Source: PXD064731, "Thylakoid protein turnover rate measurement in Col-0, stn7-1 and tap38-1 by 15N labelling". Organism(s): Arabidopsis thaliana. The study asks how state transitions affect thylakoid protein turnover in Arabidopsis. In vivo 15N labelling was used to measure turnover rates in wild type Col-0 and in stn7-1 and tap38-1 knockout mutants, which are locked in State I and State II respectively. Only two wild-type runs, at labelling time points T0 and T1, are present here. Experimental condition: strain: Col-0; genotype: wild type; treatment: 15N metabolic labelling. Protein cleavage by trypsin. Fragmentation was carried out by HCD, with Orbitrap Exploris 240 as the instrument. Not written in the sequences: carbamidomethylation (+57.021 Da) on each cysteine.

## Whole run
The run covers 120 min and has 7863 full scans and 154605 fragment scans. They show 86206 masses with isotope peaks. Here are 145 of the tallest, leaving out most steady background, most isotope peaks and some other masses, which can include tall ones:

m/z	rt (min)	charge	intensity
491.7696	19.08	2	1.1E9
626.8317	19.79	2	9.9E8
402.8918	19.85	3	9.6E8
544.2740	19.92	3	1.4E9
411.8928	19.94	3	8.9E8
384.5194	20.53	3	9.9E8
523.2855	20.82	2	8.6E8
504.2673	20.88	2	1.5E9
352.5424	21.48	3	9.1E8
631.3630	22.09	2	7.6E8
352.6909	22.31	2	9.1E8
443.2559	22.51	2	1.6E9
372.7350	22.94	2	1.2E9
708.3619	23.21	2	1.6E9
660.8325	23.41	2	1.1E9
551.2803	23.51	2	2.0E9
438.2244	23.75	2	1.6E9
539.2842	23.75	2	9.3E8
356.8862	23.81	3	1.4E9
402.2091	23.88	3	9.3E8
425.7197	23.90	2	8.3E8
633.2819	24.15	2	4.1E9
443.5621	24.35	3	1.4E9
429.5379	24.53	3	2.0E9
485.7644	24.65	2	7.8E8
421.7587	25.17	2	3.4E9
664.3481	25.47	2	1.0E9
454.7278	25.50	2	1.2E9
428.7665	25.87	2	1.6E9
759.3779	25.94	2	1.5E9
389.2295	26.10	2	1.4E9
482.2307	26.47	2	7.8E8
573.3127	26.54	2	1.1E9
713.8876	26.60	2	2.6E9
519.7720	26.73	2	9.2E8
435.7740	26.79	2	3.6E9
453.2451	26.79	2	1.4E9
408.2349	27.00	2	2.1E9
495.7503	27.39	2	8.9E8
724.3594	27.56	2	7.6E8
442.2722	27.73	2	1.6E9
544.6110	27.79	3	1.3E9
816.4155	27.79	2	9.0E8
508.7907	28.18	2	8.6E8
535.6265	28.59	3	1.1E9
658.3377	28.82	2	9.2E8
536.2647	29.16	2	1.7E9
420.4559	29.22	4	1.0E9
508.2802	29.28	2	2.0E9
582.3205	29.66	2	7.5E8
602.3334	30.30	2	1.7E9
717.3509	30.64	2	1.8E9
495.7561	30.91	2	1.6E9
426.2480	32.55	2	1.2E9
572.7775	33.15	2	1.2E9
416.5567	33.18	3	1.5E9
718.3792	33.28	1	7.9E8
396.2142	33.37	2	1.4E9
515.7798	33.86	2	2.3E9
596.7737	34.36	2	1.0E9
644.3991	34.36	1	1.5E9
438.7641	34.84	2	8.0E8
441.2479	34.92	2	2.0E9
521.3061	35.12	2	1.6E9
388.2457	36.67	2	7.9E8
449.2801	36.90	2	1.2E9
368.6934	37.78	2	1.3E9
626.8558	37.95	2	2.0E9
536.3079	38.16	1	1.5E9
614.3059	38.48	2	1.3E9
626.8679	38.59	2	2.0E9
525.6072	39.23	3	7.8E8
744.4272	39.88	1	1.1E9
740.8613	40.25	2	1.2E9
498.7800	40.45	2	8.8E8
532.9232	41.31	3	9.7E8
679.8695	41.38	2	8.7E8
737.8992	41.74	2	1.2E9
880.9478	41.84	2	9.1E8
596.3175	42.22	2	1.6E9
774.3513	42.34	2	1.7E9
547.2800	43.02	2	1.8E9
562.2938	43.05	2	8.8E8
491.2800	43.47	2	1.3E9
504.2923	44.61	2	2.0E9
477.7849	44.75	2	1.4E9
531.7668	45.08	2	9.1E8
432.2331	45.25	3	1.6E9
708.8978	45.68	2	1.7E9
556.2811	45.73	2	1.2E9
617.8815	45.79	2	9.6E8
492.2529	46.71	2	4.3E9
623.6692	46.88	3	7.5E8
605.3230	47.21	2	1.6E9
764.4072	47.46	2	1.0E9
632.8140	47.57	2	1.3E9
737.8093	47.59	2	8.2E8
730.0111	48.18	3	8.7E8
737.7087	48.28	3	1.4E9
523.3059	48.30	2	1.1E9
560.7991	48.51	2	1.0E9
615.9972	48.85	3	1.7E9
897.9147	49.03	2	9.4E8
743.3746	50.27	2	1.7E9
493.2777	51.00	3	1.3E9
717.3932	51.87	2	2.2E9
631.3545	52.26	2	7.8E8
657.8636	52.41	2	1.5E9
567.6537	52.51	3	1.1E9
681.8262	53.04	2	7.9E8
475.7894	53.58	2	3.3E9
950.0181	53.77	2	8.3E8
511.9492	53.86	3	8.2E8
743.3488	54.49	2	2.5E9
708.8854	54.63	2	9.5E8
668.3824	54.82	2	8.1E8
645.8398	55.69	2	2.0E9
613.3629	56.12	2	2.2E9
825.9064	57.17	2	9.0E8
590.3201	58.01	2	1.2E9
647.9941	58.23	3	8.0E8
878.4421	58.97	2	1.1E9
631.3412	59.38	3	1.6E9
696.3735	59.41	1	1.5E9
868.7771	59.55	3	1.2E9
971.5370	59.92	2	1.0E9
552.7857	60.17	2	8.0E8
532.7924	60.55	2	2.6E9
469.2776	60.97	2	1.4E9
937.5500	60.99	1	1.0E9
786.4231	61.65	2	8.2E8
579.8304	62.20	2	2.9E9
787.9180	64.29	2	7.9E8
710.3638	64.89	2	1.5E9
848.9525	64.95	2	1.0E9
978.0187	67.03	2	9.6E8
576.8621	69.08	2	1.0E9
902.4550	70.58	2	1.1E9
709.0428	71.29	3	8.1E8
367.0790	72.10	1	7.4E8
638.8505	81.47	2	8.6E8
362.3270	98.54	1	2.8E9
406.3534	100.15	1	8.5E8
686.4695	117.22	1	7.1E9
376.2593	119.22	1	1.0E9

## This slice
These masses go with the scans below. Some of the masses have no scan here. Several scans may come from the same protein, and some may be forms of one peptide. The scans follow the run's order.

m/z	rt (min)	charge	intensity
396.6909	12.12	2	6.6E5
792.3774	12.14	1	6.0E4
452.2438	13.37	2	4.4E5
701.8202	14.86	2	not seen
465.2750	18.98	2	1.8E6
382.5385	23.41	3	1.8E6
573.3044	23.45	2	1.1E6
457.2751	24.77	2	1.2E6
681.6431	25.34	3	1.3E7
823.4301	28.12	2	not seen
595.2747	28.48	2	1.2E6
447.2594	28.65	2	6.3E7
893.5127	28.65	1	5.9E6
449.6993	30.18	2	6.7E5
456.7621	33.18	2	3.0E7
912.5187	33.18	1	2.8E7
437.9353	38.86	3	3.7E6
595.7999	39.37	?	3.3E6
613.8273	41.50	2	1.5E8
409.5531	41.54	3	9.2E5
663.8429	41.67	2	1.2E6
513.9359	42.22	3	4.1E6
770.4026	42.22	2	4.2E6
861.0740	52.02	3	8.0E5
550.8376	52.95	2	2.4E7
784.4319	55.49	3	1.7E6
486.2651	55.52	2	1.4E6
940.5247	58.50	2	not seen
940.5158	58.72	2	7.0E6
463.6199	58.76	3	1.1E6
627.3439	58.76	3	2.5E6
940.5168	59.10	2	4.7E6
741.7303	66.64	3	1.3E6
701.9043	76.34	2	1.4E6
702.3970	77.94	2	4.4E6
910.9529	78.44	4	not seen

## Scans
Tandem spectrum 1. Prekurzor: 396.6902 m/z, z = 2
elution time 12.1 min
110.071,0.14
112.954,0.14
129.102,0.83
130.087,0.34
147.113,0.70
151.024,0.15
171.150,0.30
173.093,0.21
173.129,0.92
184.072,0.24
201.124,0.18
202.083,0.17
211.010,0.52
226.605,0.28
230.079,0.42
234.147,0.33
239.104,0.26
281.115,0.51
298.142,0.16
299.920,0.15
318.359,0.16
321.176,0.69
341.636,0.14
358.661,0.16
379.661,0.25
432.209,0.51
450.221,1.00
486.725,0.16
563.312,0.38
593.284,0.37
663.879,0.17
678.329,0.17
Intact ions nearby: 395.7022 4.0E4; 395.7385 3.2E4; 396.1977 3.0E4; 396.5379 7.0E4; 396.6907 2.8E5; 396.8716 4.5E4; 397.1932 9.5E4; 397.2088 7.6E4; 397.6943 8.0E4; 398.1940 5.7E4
Peptide call: NDIESSK (99%)
Peak labels: 129.10: y1-H2O, 130.09: y1-NH3, 147.11: y1, 202.08: a2, 230.08: b2, 234.15: y2, 321.18: y3, 432.21: y4-H2O, 450.22: y4, 563.31: y5, 678.33: y6

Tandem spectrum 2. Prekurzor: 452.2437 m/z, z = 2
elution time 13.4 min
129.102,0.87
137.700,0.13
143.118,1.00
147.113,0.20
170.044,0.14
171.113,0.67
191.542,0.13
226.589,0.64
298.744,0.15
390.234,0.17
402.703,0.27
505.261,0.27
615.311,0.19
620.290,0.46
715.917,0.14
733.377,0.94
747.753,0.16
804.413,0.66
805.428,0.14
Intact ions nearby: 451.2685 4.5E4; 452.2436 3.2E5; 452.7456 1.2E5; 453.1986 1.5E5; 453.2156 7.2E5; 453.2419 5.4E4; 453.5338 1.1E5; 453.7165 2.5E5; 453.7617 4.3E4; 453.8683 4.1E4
Peptide call: VAIDDKDK (99%)
Peak labels: 129.10: y1-H2O, 143.12: a2, 147.11: y1, 171.11: b2, 390.23: y3, 402.70: y7++, 505.26: y4, 620.29: y5, 733.38: y6, 804.41: y7

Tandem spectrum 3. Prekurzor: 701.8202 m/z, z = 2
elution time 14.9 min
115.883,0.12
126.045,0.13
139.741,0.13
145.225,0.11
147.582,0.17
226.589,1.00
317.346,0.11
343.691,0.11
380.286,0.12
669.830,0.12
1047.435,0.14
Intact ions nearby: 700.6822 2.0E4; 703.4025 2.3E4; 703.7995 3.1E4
Peptide call: AGQVECYEYGVK (60%)
Peak labels: 1047.44: y8

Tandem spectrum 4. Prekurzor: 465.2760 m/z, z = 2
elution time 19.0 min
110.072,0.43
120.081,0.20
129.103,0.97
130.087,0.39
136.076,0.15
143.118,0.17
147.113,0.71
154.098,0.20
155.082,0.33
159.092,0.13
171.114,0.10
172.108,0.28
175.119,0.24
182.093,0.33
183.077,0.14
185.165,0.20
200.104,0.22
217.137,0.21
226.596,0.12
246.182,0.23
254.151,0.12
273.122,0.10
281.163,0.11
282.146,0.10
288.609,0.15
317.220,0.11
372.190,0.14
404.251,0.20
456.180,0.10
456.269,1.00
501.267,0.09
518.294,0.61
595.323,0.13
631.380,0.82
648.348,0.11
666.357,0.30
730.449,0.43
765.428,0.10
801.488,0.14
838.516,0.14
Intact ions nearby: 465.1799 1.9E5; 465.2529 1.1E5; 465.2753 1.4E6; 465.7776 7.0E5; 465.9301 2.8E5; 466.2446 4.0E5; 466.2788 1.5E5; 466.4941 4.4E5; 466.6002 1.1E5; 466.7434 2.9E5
Peptide call: QAVLNSAVK (99%)
Peak labels: 129.10: y1-H2O, 130.09: y1-NH3, 143.12: internal AV-CO, 147.11: y1, 171.11: internal AV, 172.11: a2, 182.09: b2-H2O, 183.08: b2-NH3, 200.10: b2, 246.18: y2, 273.12: internal NSA, 281.16: b3-H2O, 282.15: b3-NH3, 317.22: y3, 372.19: internal NSAV, 404.25: y4, 456.27: prec-H2O++, 501.27: y5-NH3, 518.29: y5, 595.32: b6-H2O, 631.38: y6, 666.36: b7-H2O, 730.45: y7, 765.43: b8-H2O, 801.49: y8

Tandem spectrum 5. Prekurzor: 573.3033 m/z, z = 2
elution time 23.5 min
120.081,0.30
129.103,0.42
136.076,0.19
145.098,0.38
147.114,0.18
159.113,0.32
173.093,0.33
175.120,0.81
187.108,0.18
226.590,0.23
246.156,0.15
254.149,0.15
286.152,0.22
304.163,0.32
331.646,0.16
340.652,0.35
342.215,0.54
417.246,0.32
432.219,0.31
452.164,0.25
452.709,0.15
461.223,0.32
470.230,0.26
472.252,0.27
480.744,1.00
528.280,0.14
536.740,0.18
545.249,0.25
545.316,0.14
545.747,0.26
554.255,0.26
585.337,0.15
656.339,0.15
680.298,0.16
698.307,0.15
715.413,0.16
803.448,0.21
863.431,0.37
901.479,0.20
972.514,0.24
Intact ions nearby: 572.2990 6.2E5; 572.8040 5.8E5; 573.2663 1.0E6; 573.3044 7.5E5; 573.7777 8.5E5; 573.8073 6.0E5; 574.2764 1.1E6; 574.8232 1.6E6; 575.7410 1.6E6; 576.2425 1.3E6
Peptide call: SVMDKLPEAR (99%)
Peak labels: 159.11: a2, 175.12: y1, 187.11: b2, 246.16: y2, 472.25: y4, 585.34: y5, 656.34: b6-H2O

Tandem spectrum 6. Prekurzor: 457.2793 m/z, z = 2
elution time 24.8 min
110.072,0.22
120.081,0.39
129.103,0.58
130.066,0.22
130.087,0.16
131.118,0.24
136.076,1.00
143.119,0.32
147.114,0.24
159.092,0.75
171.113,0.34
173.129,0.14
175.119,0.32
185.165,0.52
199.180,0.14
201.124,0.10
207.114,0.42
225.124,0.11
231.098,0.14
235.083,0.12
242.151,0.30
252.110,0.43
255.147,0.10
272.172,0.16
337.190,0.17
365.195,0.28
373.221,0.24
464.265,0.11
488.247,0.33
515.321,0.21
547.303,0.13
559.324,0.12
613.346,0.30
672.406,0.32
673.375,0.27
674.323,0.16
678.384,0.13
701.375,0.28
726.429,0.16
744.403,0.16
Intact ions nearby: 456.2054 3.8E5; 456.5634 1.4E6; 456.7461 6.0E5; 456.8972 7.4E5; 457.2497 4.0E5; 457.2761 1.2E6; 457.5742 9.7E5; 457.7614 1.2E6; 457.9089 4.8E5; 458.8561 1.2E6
Peptide call: LQLLQGNK (75%); else QILGNAIGK (10%)
Peak labels, assuming the first: 129.10: y1-H2O, 130.09: y1-NH3, 147.11: y1, 225.12: b2-NH3, 242.15: b2, 559.32: y5, 672.41: y6

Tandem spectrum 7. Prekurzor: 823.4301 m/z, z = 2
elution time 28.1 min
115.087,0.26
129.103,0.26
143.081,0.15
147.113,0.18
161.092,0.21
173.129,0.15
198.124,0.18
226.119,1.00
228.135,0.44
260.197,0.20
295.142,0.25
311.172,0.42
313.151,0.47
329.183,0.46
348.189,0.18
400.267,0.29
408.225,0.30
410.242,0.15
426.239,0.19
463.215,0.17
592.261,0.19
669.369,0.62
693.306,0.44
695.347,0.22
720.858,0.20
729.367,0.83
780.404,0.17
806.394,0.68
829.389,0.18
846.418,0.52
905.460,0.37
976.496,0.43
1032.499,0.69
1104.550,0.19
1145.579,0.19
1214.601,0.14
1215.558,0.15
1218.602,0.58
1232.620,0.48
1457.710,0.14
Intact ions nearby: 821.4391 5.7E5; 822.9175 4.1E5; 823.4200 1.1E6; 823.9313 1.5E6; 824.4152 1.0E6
Peptide call: LNTVNQAVITEDGSGK (99%)
Peak labels: 129.10: y1-H2O, 147.11: y1, 228.14: b2, 311.17: b3-H2O, 329.18: b3, 348.19: y4, 410.24: b4-H2O, 463.22: y5, 592.26: y6, 693.31: y7, 806.39: y8, 905.46: y9, 976.50: y10, 1104.55: y11, 1218.60: y12

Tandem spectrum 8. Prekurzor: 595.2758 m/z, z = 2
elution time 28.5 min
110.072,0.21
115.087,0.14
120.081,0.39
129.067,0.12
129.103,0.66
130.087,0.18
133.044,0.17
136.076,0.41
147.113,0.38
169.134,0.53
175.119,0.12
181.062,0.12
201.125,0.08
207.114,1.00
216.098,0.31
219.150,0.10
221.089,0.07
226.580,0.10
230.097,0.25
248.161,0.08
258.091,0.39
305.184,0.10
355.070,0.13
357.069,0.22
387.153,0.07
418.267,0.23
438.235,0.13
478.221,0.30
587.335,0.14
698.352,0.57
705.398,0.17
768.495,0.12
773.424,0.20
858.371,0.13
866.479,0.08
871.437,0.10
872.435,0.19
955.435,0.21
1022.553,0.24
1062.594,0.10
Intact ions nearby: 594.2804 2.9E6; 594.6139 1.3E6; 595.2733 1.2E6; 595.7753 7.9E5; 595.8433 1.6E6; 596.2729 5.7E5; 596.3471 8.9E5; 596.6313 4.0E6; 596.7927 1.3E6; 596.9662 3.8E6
Peptide call: SFPCPYYQK (99%)
Peak labels: 120.08: imm(F), 129.10: y1-H2O, 130.09: y1-NH3, 133.04: imm(C(cam)), 136.08: imm(Y), 147.11: y1, 207.11: a2, 230.10: internal PC-CO, 258.09: internal PC, 438.24: y3, 478.22: y7++, 698.35: y5, 955.44: y7

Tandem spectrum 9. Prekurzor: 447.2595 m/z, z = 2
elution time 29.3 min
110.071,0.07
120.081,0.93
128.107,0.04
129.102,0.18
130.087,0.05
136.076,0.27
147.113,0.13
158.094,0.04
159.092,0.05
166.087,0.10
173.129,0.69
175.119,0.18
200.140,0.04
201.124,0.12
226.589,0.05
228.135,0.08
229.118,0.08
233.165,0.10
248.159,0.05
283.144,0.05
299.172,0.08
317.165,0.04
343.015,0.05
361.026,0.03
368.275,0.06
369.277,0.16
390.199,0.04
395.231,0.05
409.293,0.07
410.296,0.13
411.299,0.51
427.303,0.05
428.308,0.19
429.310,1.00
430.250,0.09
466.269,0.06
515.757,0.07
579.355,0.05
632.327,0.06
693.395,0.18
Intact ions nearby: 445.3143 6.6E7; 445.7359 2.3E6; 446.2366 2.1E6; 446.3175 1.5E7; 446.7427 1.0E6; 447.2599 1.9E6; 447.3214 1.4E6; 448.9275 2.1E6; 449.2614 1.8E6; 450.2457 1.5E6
Peptide call: TVNLAFTK (99%)
Peak labels: 120.08: imm(F), 129.10: y1-H2O, 130.09: y1-NH3, 147.11: y1, 173.13: a2, 201.12: b2, 248.16: y2, 299.17: internal NLA, 395.23: y3, 466.27: y4, 579.36: y5, 693.40: y6

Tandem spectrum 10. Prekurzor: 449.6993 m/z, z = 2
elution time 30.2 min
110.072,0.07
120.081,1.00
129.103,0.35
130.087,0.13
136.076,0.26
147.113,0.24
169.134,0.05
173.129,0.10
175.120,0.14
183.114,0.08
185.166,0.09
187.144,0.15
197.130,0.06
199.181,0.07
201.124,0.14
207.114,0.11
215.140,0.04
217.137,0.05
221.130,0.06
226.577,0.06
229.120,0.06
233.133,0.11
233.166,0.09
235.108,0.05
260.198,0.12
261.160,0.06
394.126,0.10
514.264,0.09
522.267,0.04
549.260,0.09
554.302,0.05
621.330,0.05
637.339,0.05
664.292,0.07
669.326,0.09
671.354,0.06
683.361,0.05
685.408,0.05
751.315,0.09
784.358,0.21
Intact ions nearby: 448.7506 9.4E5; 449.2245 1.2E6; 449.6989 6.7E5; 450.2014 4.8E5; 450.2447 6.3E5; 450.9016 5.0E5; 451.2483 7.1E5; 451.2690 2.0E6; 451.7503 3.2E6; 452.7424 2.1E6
Peptide call: FSDWGMR (90%)
Peak labels: 120.08: imm(F), 175.12: y1, 207.11: a2, 235.11: b2, 549.26: y4, 664.29: y5, 751.32: y6

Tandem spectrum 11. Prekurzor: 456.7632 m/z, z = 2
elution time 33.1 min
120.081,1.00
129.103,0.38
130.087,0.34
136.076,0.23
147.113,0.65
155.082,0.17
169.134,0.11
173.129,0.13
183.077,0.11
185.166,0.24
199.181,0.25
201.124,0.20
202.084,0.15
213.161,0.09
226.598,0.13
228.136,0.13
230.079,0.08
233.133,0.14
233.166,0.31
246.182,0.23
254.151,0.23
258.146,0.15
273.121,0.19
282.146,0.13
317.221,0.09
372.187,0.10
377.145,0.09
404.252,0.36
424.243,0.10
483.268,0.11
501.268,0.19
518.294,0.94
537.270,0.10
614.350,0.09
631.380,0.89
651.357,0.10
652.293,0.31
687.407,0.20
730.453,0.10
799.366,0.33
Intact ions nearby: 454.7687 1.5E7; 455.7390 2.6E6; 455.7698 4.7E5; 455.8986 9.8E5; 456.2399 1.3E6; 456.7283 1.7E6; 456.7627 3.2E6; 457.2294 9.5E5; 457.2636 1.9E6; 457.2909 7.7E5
Relative to scan 4, this peptide measures about 17.03 Da lighter. The peaks in common include that scan's y1, y2, y3, y4, y5, y6 and y7. Shifted by that mass: that scan's b2 to 183.08.
Peptide call: (pyro)-QAVLNSAVK (99%)
Peak labels: 129.10: y1-H2O, 130.09: y1-NH3, 147.11: y1, 155.08: a2, 183.08: b2, 185.17: internal VL-CO, 202.08: internal NS, 213.16: internal VL, 228.14: internal LN, 246.18: y2, 254.15: a3, 258.15: internal SAV, 273.12: internal NSA, 282.15: b3, 317.22: y3, 372.19: internal NSAV, 404.25: y4, 501.27: y5-NH3, 518.29: y5, 614.35: y6-NH3, 631.38: y6, 730.45: y7

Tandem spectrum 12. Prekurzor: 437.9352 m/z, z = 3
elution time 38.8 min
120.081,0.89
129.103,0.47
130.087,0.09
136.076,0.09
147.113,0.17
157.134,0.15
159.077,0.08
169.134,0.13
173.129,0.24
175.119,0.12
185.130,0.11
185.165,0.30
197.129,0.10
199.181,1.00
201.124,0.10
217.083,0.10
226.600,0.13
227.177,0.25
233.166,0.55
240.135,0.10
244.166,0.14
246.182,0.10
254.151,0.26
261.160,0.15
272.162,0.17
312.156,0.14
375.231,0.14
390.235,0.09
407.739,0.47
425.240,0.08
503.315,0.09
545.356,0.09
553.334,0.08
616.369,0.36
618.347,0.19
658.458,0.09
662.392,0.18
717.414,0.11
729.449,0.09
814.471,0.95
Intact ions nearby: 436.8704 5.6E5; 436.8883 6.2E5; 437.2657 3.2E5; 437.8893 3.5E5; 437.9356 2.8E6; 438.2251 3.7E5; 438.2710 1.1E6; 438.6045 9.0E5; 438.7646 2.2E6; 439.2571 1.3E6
Peptide call: ILASIPVDLKDK (99%)
Peak labels: 129.10: y1-H2O, 130.09: y1-NH3, 147.11: y1, 199.18: a2, 227.18: b2, 254.15: internal LAS-H2O, 272.16: internal LAS, 312.16: internal PVD, 390.24: y3, 407.74: y7++, 425.24: internal IPVD, 503.32: y4, 553.33: internal PVDLK, 618.35: y5, 717.41: y6, 814.47: y7

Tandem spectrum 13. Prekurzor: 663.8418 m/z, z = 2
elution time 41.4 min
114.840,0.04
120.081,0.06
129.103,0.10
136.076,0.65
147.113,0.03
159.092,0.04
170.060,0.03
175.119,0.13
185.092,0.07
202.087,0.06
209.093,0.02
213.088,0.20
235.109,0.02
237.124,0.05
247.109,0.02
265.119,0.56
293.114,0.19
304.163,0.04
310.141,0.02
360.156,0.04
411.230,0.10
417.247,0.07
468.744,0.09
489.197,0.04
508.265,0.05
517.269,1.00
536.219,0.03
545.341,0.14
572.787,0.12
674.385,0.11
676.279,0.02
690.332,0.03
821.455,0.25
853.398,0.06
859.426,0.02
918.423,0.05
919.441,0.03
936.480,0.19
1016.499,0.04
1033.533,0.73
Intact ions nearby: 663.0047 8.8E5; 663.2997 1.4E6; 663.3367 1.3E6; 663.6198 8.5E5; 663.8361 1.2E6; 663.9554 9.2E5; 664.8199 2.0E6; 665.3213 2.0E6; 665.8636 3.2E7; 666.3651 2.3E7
Peptide call: KFDVEEFKER (70%); else YRGEFEERLK (10%)
Peak labels, assuming the first: 120.08: imm(F), 175.12: y1, 304.16: y2, 468.74: y7++, 919.44: y7-NH3, 936.48: y7

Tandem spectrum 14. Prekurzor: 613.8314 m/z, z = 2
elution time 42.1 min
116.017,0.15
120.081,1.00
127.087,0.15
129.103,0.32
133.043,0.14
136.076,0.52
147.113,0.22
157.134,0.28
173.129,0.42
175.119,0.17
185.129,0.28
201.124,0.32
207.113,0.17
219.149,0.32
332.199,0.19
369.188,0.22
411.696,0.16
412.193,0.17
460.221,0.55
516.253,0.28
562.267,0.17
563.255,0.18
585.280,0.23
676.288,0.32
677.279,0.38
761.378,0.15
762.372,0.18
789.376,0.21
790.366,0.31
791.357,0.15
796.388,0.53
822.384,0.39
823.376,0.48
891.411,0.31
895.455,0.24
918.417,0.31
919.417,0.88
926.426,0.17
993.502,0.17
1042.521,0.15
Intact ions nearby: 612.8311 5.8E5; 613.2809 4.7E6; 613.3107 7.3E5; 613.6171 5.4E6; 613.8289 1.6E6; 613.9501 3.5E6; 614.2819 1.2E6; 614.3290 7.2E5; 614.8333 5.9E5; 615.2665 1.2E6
Peptide call: LAFVSSAGAFEK (90%)
Peak labels: 120.08: imm(F), 129.10: y1-H2O, 147.11: y1, 157.13: a2, 185.13: b2, 332.20: b3, 796.39: y8, 895.46: y9, 1042.52: y10

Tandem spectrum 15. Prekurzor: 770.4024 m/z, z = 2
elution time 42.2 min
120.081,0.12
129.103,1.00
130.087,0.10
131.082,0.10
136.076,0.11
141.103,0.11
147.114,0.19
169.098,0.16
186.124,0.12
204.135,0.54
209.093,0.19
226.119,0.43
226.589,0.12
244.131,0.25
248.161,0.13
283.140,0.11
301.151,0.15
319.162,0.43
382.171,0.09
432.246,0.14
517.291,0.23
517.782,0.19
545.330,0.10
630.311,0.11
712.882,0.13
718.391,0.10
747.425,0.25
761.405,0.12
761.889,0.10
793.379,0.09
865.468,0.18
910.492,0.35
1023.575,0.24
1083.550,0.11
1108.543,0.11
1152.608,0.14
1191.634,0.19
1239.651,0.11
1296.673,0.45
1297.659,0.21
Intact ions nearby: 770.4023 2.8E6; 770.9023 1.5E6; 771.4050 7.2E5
Peptide call: DKGSELYTTLIDGK (99%)
Peak labels: 129.10: y1-H2O, 130.09: y1-NH3, 136.08: imm(Y), 147.11: y1, 186.12: y2-H2O, 204.14: y2, 226.12: b2-H2O, 244.13: b2, 283.14: b3-H2O, 301.15: b3, 319.16: y3, 432.25: y4, 545.33: y5, 630.31: b6, 712.88: y13++, 747.43: y7, 761.89: prec-NH3++, 793.38: b7, 910.49: y8, 1023.58: y9, 1108.54: b10, 1152.61: y10, 1239.65: y11, 1296.67: y12

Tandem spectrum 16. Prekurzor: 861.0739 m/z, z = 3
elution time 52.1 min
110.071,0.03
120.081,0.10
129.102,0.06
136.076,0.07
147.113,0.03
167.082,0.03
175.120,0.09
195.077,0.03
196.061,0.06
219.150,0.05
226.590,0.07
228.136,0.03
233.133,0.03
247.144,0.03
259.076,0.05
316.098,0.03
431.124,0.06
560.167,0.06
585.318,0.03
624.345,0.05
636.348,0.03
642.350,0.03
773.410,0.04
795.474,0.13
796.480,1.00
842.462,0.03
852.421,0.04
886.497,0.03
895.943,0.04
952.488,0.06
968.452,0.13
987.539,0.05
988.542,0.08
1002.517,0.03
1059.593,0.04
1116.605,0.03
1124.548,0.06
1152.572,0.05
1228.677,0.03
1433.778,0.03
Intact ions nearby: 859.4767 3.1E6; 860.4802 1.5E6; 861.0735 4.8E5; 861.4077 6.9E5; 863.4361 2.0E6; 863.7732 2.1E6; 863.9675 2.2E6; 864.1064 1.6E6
Peptide call: EM(ox)GDEVIVVTTHEGVPEEFYGAR with an M+1 precursor (90%)
Peak labels: 110.07: imm(H), 120.08: imm(F), 136.08: imm(Y), 175.12: y1, 259.08: b2-H2O, 316.10: b3-H2O, 431.12: b4-H2O, 560.17: b5-H2O, 895.94: y16++, 952.49: y17++, 968.45: y8, 1124.55: y10, 1152.57: y21++

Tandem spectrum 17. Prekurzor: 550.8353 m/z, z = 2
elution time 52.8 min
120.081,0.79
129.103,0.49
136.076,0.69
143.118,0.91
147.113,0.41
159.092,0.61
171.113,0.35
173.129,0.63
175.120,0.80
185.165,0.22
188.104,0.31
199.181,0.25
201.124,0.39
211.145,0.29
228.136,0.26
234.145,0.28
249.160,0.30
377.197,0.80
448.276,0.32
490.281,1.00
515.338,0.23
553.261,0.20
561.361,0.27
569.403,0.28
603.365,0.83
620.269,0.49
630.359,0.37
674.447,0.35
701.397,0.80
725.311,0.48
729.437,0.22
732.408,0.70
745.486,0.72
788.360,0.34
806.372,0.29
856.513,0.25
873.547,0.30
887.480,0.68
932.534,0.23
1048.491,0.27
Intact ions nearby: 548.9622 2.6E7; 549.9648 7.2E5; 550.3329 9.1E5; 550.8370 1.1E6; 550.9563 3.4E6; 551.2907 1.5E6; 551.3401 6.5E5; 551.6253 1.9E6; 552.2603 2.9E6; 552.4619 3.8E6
Peptide call: GGLQALITSIK (99%)
Peak labels: 129.10: y1-H2O, 147.11: y1, 228.14: b3, 448.28: y4, 561.36: y5, 674.45: y6, 745.49: y7, 856.51: y8-NH3, 873.55: y8
Likely interfering peptide: KFDNDVSLEIIAMR (3+, m/z 550.96): 175.12: y1, 377.20: y3, 490.28: y4, 603.37: y5, 620.27: b5, 732.41: y6, 806.37: b7

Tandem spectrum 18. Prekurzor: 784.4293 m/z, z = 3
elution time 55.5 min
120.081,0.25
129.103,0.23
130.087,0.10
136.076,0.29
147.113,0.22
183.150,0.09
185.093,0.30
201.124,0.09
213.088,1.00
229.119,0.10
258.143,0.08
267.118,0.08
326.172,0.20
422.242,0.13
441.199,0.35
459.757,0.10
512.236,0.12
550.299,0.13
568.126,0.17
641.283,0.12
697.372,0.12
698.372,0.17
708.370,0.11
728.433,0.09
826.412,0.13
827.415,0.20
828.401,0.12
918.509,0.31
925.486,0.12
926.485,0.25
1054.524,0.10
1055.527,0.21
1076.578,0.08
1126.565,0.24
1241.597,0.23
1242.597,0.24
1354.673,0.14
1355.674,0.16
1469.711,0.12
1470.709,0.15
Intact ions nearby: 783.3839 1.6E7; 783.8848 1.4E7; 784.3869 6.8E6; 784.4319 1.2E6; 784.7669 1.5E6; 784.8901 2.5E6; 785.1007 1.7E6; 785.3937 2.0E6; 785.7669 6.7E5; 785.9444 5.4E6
Peptide call: KSATVQIVIDGYSAPLTAGNFAK (60%)
Peak labels: 120.08: imm(F), 129.10: y1-H2O, 130.09: y1-NH3, 136.08: imm(Y), 147.11: y1, 201.12: y2-NH3, 459.76: y9++, 708.37: y7, 728.43: b7, 918.51: y9, 1076.58: y11

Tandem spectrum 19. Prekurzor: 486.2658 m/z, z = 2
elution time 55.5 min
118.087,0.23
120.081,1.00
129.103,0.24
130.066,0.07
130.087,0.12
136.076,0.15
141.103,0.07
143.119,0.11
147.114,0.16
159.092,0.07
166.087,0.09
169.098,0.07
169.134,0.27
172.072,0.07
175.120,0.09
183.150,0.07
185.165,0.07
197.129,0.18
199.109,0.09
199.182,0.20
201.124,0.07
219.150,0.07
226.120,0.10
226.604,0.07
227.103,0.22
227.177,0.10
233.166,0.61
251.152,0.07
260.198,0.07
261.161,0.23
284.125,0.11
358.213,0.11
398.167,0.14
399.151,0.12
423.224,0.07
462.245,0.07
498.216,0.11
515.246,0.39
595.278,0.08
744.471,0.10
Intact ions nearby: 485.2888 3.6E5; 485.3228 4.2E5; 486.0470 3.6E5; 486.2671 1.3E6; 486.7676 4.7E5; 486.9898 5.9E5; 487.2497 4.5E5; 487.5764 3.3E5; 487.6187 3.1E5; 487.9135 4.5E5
Peptide call: LFPVPEGNV (95%)
Peak labels: 118.09: y1, 120.08: imm(F), 169.13: internal PV-CO, 172.07: internal GN, 197.13: internal PV, 199.11: internal PE-CO, 227.10: internal PE, 233.17: a2, 261.16: b2, 284.13: internal PEG, 358.21: b3, 398.17: internal PEGN, 423.22: internal PVPE, 498.22: y5-NH3, 515.25: y5

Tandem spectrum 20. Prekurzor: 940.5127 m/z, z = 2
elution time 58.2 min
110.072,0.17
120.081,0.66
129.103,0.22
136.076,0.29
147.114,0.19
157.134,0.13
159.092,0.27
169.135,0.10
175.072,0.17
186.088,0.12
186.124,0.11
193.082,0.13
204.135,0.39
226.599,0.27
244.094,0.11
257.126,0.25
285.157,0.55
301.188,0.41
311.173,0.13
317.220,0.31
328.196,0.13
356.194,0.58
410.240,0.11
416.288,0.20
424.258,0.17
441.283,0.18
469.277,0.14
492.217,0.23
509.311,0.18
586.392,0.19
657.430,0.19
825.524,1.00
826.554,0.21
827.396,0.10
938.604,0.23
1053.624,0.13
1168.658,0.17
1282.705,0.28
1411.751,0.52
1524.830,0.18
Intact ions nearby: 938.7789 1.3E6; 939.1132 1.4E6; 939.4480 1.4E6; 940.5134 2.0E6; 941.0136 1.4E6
Peptide call: VGQAIENN(deam)DLPAAGLVLGK (98%)
Peak labels: 129.10: a2, 147.11: y1, 186.09: internal GQ, 186.12: y2-H2O, 204.14: y2, 244.09: internal EN, 257.13: internal GQA, 285.16: b3, 317.22: y3, 328.20: a4, 356.19: b4, 410.24: internal PAAGL, 416.29: y4, 441.28: a5, 469.28: b5, 509.31: internal PAAGLV, 586.39: y6, 657.43: y7, 825.52: y9, 827.40: b8, 938.60: y10, 1053.62: y11, 1168.66: y12, 1282.71: y13, 1411.75: y14, 1524.83: y15

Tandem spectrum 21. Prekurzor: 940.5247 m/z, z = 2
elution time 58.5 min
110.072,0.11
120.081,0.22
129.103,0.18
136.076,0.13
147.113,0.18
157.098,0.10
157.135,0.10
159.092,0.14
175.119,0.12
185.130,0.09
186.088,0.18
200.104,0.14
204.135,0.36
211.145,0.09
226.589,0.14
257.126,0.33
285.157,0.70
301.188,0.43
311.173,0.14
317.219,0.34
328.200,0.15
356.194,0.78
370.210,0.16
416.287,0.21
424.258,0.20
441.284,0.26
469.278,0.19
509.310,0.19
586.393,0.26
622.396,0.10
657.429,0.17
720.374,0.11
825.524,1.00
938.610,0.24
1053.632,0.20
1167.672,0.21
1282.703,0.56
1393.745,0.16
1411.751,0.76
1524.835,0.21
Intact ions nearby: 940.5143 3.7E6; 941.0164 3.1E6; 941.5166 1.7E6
The same precursor as scan 20 and at about the same time. A modification may sit on another residue here, which would move the fragments between the two sites. The peaks in common include scan 20's y6, y7, y9, y10, y11, y13, y14 and y15.
Peptide call: VGQAIEN(deam)NDLPAAGLVLGK (85%)
Peak labels: 129.10: a2, 147.11: y1, 157.10: b2, 157.14: internal AI-CO, 185.13: internal AI, 186.09: internal GQ, 200.10: internal QA, 204.14: y2, 211.15: internal LP, 257.13: internal GQA, 285.16: b3, 317.22: y3, 328.20: a4, 356.19: b4, 370.21: internal GQAI, 416.29: y4, 441.28: a5, 469.28: b5, 509.31: internal PAAGLV, 586.39: y6, 657.43: y7, 825.52: y9, 938.61: y10, 1053.63: y11, 1167.67: y12, 1282.70: y13, 1393.75: y14-H2O, 1411.75: y14, 1524.84: y15

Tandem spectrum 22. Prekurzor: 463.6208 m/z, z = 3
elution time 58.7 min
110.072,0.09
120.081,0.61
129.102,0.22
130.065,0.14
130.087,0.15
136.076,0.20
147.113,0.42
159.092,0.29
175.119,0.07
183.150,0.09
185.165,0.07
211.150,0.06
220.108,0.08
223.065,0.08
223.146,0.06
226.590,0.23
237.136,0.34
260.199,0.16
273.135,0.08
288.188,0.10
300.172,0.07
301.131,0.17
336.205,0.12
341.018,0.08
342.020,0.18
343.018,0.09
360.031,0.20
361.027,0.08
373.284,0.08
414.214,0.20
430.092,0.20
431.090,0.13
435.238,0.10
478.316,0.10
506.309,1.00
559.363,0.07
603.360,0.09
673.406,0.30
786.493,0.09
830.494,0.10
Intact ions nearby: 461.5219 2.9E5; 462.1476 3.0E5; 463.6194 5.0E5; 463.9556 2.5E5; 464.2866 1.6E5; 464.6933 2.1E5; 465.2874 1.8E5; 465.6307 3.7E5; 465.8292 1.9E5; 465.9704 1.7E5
Peptide call: VHVLGPINWLIK (99%)
Peak labels: 110.07: imm(H), 129.10: y1-H2O, 130.09: y1-NH3, 147.11: y1, 159.09: imm(W), 237.14: b2, 260.20: y2, 273.14: internal NW-CO, 300.17: internal WL, 301.13: internal NW, 336.21: b3, 373.28: y3, 414.21: internal INW, 478.32: a5, 506.31: b5, 559.36: y4, 603.36: b6, 673.41: y5, 786.49: y6, 830.49: b8

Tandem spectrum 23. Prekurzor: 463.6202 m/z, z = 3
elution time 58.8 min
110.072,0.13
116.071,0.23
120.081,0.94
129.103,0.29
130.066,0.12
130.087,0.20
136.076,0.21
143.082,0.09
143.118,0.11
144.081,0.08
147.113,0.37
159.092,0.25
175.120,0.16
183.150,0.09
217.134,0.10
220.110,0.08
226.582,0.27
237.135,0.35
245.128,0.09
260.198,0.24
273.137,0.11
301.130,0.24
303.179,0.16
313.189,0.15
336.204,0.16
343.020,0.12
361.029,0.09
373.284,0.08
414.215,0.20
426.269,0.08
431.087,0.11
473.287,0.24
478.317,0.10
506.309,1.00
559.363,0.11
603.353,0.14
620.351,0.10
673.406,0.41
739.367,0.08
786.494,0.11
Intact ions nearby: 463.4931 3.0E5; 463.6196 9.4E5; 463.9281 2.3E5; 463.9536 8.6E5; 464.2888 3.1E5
Same precursor as scan 22 and at about the same time. The peaks in common include scan 22's b5, b6, y1, y2, y3, y4, y5 and y6.
Peptide call: VHVLGPINWLIK (99%)
Peak labels: 110.07: imm(H), 129.10: y1-H2O, 130.09: y1-NH3, 147.11: y1, 159.09: imm(W), 237.14: b2, 260.20: y2, 273.14: internal NW-CO, 301.13: internal NW, 336.20: b3, 373.28: y3, 414.22: internal INW, 478.32: a5, 506.31: b5, 559.36: y4, 603.35: b6, 673.41: y5, 786.49: y6

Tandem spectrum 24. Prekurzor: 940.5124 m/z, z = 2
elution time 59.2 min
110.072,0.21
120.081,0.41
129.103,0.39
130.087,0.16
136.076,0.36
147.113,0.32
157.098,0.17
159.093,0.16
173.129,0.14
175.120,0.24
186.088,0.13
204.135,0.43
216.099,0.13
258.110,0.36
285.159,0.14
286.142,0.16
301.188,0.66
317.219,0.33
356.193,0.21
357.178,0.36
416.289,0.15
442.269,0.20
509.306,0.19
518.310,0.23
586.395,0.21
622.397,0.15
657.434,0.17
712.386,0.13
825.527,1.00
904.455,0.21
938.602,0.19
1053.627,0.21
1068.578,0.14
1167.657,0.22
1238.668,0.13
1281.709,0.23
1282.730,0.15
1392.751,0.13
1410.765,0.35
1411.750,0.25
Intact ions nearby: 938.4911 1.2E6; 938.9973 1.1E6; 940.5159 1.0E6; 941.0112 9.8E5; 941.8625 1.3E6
Same precursor as scan 20. A modification may sit on another residue here, which would move the fragments between the two sites. The peaks in common include scan 20's y2, y3, y4, y6, y7, y9, y10 and y11.
Peptide call: VGQ(deam)AIENNDLPAAGLVLGK (95%)
Peak labels: 129.10: a2, 130.09: y1-NH3, 147.11: y1, 157.10: b2, 204.14: y2, 258.11: internal GQ(deam)A, 286.14: b3, 317.22: y3, 357.18: b4, 416.29: y4, 509.31: internal PAAGLV, 518.31: y11-H2O++, 586.40: y6, 657.43: y7, 825.53: y9, 938.60: y10, 1053.63: y11, 1281.71: y13, 1392.75: y14-H2O, 1410.77: y14

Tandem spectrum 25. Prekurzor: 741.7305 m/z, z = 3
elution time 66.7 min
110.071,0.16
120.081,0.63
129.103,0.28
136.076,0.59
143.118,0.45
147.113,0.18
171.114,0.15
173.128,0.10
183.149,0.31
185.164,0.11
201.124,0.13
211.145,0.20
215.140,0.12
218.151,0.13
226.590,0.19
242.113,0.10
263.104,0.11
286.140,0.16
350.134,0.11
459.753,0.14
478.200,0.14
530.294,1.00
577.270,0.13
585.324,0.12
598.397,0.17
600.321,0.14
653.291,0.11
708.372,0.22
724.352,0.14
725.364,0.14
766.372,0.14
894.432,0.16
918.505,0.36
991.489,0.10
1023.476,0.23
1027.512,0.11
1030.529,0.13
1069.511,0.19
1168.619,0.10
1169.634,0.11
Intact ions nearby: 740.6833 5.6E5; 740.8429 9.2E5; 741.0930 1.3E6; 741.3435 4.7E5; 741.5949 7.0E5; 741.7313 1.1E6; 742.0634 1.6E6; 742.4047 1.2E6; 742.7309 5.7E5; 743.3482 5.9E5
Peptide call: SATVQIVIDGYSAPLTAGNFAK (60%)
Peak labels: 120.08: imm(F), 129.10: y1-H2O, 136.08: imm(Y), 147.11: y1, 201.12: y2-NH3, 218.15: y2, 242.11: b3-H2O, 286.14: internal IDG, 459.75: y9++, 708.37: y7, 918.51: y9

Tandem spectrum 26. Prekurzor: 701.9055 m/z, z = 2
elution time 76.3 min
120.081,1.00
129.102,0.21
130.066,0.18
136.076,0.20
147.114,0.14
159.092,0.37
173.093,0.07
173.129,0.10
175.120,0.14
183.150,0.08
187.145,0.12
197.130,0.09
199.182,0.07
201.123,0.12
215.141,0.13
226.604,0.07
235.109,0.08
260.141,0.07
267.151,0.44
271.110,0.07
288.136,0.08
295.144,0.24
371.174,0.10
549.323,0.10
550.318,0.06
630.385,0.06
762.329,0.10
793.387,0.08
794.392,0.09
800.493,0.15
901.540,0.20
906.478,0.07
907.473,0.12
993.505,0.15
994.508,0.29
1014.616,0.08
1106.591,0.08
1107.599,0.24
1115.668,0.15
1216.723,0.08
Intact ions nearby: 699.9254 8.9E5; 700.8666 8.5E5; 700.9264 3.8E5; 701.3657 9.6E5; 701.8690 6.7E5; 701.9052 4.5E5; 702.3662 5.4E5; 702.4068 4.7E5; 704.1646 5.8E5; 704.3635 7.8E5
Peptide call: WTTLTGLLEQLK (99%)
Peak labels: 129.10: y1-H2O, 147.11: y1, 159.09: imm(W), 260.14: a2, 288.14: b2, 371.17: b3-H2O, 630.39: y5, 800.49: y7, 901.54: y8, 1014.62: y9, 1115.67: y10, 1216.72: y11
Likely interfering peptide: FFLSLEDNIFR (2+, m/z 700.87): 175.12: y1, 295.14: b2, 793.39: y6, 906.48: y7, 993.51: y8, 1106.59: y9

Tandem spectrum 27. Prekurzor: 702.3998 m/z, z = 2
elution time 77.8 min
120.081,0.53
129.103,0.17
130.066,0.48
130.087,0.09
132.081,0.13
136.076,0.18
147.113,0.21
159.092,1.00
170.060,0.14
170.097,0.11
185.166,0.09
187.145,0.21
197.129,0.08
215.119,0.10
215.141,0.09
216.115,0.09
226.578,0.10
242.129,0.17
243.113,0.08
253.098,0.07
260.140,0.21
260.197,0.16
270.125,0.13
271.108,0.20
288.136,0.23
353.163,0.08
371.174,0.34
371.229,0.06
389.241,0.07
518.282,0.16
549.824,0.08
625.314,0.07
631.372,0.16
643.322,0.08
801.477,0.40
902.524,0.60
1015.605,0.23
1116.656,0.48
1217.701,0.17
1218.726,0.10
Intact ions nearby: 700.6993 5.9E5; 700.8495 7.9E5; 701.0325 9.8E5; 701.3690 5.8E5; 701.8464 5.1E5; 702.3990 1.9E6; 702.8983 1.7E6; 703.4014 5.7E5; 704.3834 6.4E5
Relative to scan 26, this peptide measures about 0.99 Da heavier. The peaks in common include that scan's b2 and y1. Shifted by that mass: scan 26's y5 to 631.37, y7 to 801.48, y8 to 902.52, y9 to 1015.61, y10 to 1116.66.
Peptide call: WTTLTGLLEQ(deam)LK (99%)
Peak labels: 129.10: y1-H2O, 130.09: y1-NH3, 147.11: y1, 159.09: imm(W), 187.15: internal TL-CO, 197.13: internal TL-H2O, 215.14: internal TL, 260.14: a2, 260.20: y2, 270.13: b2-H2O, 288.14: b2, 371.17: b3-H2O, 371.23: y3-H2O, 389.24: y3, 518.28: y4, 549.82: y10-H2O++, 631.37: y5, 801.48: y7, 902.52: y8, 1015.61: y9, 1116.66: y10, 1217.70: y11

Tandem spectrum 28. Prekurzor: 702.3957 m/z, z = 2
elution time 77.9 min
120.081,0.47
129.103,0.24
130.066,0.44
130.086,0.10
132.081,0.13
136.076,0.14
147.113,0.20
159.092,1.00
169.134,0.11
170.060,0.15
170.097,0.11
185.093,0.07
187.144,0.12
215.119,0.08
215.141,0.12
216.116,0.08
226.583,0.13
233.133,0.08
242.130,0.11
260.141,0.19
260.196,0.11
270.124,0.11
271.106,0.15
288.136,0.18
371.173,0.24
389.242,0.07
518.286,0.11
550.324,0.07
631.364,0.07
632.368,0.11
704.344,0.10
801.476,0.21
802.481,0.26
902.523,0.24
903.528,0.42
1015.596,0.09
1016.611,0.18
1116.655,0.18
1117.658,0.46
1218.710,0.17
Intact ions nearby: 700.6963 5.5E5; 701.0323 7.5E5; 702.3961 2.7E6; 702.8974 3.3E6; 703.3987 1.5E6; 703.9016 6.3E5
Same precursor as scan 27 and at about the same time. Shared peaks include that scan's y2, y3, y4, y5, y7, y8, y9 and y10.
Peptide call: WTTLTGLLEQ(deam)LK (99%)
Peak labels: 129.10: y1-H2O, 130.09: y1-NH3, 147.11: y1, 159.09: imm(W), 187.14: internal TL-CO, 215.14: internal TL, 260.14: a2, 260.20: y2, 270.12: b2-H2O, 288.14: b2, 371.17: b3-H2O, 389.24: y3, 518.29: y4, 550.32: y10-NH3++, 631.36: y5, 801.48: y7, 902.52: y8, 1015.60: y9, 1116.66: y10

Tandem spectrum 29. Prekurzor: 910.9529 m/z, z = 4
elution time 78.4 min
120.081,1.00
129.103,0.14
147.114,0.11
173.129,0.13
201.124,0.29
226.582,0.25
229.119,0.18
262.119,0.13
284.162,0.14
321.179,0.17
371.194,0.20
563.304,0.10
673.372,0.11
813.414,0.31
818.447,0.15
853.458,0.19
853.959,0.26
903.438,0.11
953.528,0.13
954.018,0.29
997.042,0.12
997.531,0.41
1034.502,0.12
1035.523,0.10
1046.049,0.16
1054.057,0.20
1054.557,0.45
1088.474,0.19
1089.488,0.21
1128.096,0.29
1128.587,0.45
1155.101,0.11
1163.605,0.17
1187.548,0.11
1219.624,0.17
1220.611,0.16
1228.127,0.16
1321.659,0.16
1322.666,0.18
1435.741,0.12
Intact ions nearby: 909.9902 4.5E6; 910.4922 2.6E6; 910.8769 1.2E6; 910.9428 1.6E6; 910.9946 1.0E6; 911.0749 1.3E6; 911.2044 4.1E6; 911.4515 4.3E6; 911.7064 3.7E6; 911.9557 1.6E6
Against scan 1, this peptide measures about 2848.42 Da heavier. Recurring here: that scan's y1, y3 and y5.
Peptide call: LSTSPEENTEVEAFNSSLASLITSVNKNDIESSK (90%)
Peak labels: 120.08: imm(F), 129.10: y1-H2O, 147.11: y1, 173.13: a2, 201.12: b2, 229.12: internal EV, 262.12: internal FN, 284.16: b3-H2O, 321.18: y3, 371.19: b4-H2O, 563.30: y5, 853.46: y16++, 853.96: y16++ M+1, 903.44: y8-NH3, 953.53: y18++, 997.04: y19++, 1034.50: y9, 1054.06: y20++, 1054.56: y20++ M+1, 1088.47: b10, 1187.55: b11, 1220.61: y11, 1321.66: y12, 1322.67: y12 M+1

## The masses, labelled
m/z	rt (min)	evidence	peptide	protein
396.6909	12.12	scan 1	NDIESSK	At4g02530
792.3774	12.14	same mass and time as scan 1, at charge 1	NDIESSK	At4g02530
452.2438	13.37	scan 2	VAIDDKDK	CYP37
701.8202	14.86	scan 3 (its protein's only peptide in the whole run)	AGQVECYEYGVK (uncertain)	Jacalin-type lectin domain-containing protein (A0A654G5J1), if the peptide is right (rests on one peptide)
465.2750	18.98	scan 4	QAVLNSAVK	At4g02530
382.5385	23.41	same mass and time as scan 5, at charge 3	SVMDKLPEAR	SQD2
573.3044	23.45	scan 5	SVMDKLPEAR	SQD2
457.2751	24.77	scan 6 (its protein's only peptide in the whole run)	LQLLQGNK (uncertain)	IQD31, if the peptide is right (rests on one peptide)
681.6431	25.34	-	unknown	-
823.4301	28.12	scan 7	LNTVNQAVITEDGSGK	CYP37
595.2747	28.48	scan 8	SFPCPYYQK	SQD2
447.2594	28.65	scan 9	TVNLAFTK	At4g02530
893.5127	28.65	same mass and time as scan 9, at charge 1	TVNLAFTK	At4g02530
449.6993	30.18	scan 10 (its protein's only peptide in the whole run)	FSDWGMR	RFC3 (rests on one peptide)
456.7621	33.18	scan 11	(pyro)-QAVLNSAVK	At4g02530
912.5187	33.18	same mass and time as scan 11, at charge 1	(pyro)-QAVLNSAVK	At4g02530
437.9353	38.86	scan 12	ILASIPVDLKDK	CYP37
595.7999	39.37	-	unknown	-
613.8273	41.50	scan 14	LAFVSSAGAFEK	At4g02530
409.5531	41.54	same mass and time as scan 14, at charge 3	LAFVSSAGAFEK	At4g02530
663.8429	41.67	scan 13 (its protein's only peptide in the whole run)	KFDVEEFKER (uncertain)	U1-type domain-containing protein (A0A5S9XA42), if the peptide is right (rests on one peptide)
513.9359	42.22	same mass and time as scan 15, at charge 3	DKGSELYTTLIDGK	CYP37
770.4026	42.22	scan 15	DKGSELYTTLIDGK	CYP37
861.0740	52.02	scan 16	EM(ox)GDEVIVVTTHEGVPEEFYGAR with an M+1 precursor	SQD2
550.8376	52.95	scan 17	GGLQALITSIK	CYP37
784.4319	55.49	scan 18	KSATVQIVIDGYSAPLTAGNFAK (uncertain)	CYP37, if the peptide is right
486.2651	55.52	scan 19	LFPVPEGNV	SQD2
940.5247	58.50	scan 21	VGQAIEN(deam)NDLPAAGLVLGK	At4g02530
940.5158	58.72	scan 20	VGQAIENN(deam)DLPAAGLVLGK	At4g02530
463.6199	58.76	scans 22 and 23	VHVLGPINWLIK	SQD2
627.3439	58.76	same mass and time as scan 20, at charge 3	VGQAIENN(deam)DLPAAGLVLGK	At4g02530
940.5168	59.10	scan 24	VGQ(deam)AIENNDLPAAGLVLGK	At4g02530
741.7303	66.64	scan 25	SATVQIVIDGYSAPLTAGNFAK (uncertain)	CYP37, if the peptide is right
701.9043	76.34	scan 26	WTTLTGLLEQLK	At4g02530
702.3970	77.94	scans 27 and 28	WTTLTGLLEQ(deam)LK	At4g02530
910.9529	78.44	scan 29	LSTSPEENTEVEAFNSSLASLITSVNKNDIESSK	At4g02530

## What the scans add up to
- Scans 1, 4, 9, 11, 14, 20, 21, 24, 26, 27, 28 and 29: 7 peptides of Thylakoid lumenal 16.5 kDa protein, chloroplastic (At4g02530, O22773). These scans cover residues 99-107, 122-140 and 149-214 of its 216 residues.
- Scans 2, 7, 12, 15 and 17: 5 peptides of Peptidyl-prolyl cis-trans isomerase CYP37, chloroplastic (CYP37, P82869). These scans cover residues 176-218 and 323-338 of its 466 residues. Scans 18 and 25 may belong here too.
- Scans 5, 8, 16, 19, 22 and 23: 5 peptides of Sulfoquinovosyl transferase SQD2 (SQD2, Q8S4F6). These scans cover residues 134-156, 162-170, 328-337, 489-500 and 502-510 of its 510 residues.